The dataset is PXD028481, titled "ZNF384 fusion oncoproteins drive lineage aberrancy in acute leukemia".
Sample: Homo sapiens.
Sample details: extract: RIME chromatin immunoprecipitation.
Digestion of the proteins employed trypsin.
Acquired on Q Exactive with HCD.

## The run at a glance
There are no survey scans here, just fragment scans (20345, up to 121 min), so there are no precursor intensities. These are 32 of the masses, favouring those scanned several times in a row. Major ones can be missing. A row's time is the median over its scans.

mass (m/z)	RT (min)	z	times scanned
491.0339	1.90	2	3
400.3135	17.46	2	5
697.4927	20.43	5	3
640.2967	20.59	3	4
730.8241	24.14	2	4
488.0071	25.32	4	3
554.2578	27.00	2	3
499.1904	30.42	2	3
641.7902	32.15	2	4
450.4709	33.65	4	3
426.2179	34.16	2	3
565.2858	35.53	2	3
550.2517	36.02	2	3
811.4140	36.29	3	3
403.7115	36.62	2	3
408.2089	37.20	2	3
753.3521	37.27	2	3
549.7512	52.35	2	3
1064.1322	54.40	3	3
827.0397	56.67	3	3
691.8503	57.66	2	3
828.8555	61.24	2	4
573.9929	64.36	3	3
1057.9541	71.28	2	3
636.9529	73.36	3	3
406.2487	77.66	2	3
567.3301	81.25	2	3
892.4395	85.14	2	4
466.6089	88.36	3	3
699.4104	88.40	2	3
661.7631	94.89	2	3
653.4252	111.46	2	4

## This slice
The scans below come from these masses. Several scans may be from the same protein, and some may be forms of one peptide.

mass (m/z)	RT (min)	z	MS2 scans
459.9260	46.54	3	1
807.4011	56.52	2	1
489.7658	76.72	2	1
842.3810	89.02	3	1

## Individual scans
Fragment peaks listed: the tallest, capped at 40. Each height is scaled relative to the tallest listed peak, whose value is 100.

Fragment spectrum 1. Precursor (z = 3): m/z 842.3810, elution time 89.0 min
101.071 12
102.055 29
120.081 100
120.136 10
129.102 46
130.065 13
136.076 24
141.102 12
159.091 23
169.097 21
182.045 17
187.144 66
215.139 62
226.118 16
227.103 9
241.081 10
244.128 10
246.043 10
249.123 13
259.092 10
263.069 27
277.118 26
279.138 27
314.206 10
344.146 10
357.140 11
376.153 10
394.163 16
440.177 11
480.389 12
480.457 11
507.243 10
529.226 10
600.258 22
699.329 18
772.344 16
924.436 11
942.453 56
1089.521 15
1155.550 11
ID: DKPSGDTAAVFEEGGDVDDLLDM[Oxidation]I
Estimated probability: 90%
Protein: X-ray repair cross-complementing protein 5 (XRCC5, P13010)
Fragment matches:
mz,ion
120.081,F immonium
215.139,y2-CH4SO
942.453,b10
102.055,E immonium
279.138,y2
600.258,b6
226.118,b2-H2O
772.344,b8
394.163,y3
1089.521,b11
924.436,b10-H2O
357.140,internal-PSGD
244.128,b2
344.146,internal-DDL
376.153,y3-H2O
507.243,y4
529.226,internal-PSGDTA
227.103,b2-NH3

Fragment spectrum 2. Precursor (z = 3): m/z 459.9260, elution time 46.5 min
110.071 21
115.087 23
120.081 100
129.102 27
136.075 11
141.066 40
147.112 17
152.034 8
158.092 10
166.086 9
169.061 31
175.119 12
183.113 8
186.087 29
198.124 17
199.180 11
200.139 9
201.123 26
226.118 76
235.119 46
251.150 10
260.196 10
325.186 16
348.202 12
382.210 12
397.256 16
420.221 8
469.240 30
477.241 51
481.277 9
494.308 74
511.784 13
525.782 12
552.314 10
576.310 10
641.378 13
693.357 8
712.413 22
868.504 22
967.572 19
ID: ANPQVGVAFPHIK
Estimated probability: 99%
Protein: X-ray repair cross-complementing protein 5 (XRCC5, P13010)
Fragment matches:
mz,ion
120.081,F immonium
226.118,internal-PQ
494.308,y4
235.119,internal-PH
169.061,b2-NH3
186.087,b2
129.102,y1-H2O
868.504,y8
712.413,y6
110.071,H immonium
967.572,y9
147.112,y1
198.124,internal-PQ-CO
325.186,internal-PQV
397.256,y3
641.378,y5
382.210,internal-PQVG
348.202,internal-PHI
260.196,y2
158.092,a2
552.314,internal-PQVGVA
251.150,internal-HI
481.277,internal-PQVGV

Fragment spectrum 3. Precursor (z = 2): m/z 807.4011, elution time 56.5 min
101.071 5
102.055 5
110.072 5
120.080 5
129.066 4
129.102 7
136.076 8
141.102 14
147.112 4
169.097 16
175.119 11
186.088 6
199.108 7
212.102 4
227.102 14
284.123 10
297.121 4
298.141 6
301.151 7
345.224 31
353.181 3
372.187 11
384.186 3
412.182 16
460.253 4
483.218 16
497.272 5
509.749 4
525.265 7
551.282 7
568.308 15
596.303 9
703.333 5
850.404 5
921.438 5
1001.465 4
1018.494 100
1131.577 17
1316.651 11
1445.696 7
ID: APEGQLPAFNEDGLR
Estimated probability: 99%
Protein: DNA replication complex GINS protein PSF1 (GINS1, Q14691)
Fragment matches:
mz,ion
1018.494,y9
345.224,y3
1131.577,y10
412.182,internal-PEGQ
483.218,b5
169.097,b2
568.308,a6
227.102,internal-PE
141.102,a2
1316.651,y12
175.119,y1
284.123,internal-PEG
596.303,b6
525.265,internal-PEGQL
1445.696,y13
199.108,internal-PE-CO
298.141,b3
186.088,internal-GQ
120.080,F immonium
703.333,y6
850.404,y7
102.055,E immonium
921.438,y8
101.071,Q immonium
509.749,y9^2
460.253,y4
1001.465,y9-NH3

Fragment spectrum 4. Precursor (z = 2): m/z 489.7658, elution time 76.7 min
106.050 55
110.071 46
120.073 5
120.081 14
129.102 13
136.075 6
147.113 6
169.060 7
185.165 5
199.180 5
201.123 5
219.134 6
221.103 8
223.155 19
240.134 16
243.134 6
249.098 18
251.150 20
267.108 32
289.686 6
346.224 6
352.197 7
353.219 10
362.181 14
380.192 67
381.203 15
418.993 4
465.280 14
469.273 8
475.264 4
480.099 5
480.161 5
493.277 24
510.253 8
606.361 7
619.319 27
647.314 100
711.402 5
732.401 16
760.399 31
ID: [Gln->pyro-Glu]-QGVLEHILS
Estimated probability: 99%
Protein: DNA replication complex GINS protein PSF1 (GINS1, Q14691)
Fragment matches:
mz,ion
647.314,b6
380.192,internal-LEH
106.050,y1
110.071,H immonium
267.108,internal-EH
760.399,b7
619.319,a6
493.277,internal-LEHI
251.150,internal-HI
223.155,internal-HI-CO
249.098,internal-EH-H2O
240.134,a3
732.401,a7
362.181,internal-LEH-H2O
469.273,y4
510.253,b5
169.060,b2
243.134,internal-LE
219.134,y2
201.123,y2-H2O
711.402,y6

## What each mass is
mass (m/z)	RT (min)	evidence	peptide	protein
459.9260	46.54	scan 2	ANPQVGVAFPHIK	XRCC5
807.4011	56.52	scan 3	APEGQLPAFNEDGLR	GINS1
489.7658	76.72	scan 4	[Gln->pyro-Glu]-QGVLEHILS	GINS1
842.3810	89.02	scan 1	DKPSGDTAAVFEEGGDVDDLLDM[Oxidation]I	XRCC5

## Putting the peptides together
- Scans 1 and 2: 2 peptides of X-ray repair cross-complementing protein 5 (XRCC5, P13010). These scans cover residues 401-413 and 709-732 of its 732 residues.
- Scans 3 and 4: 2 peptides of DNA replication complex GINS protein PSF1 (GINS1, Q14691). These scans cover residues 16-30 and 188-196 of its 196 residues.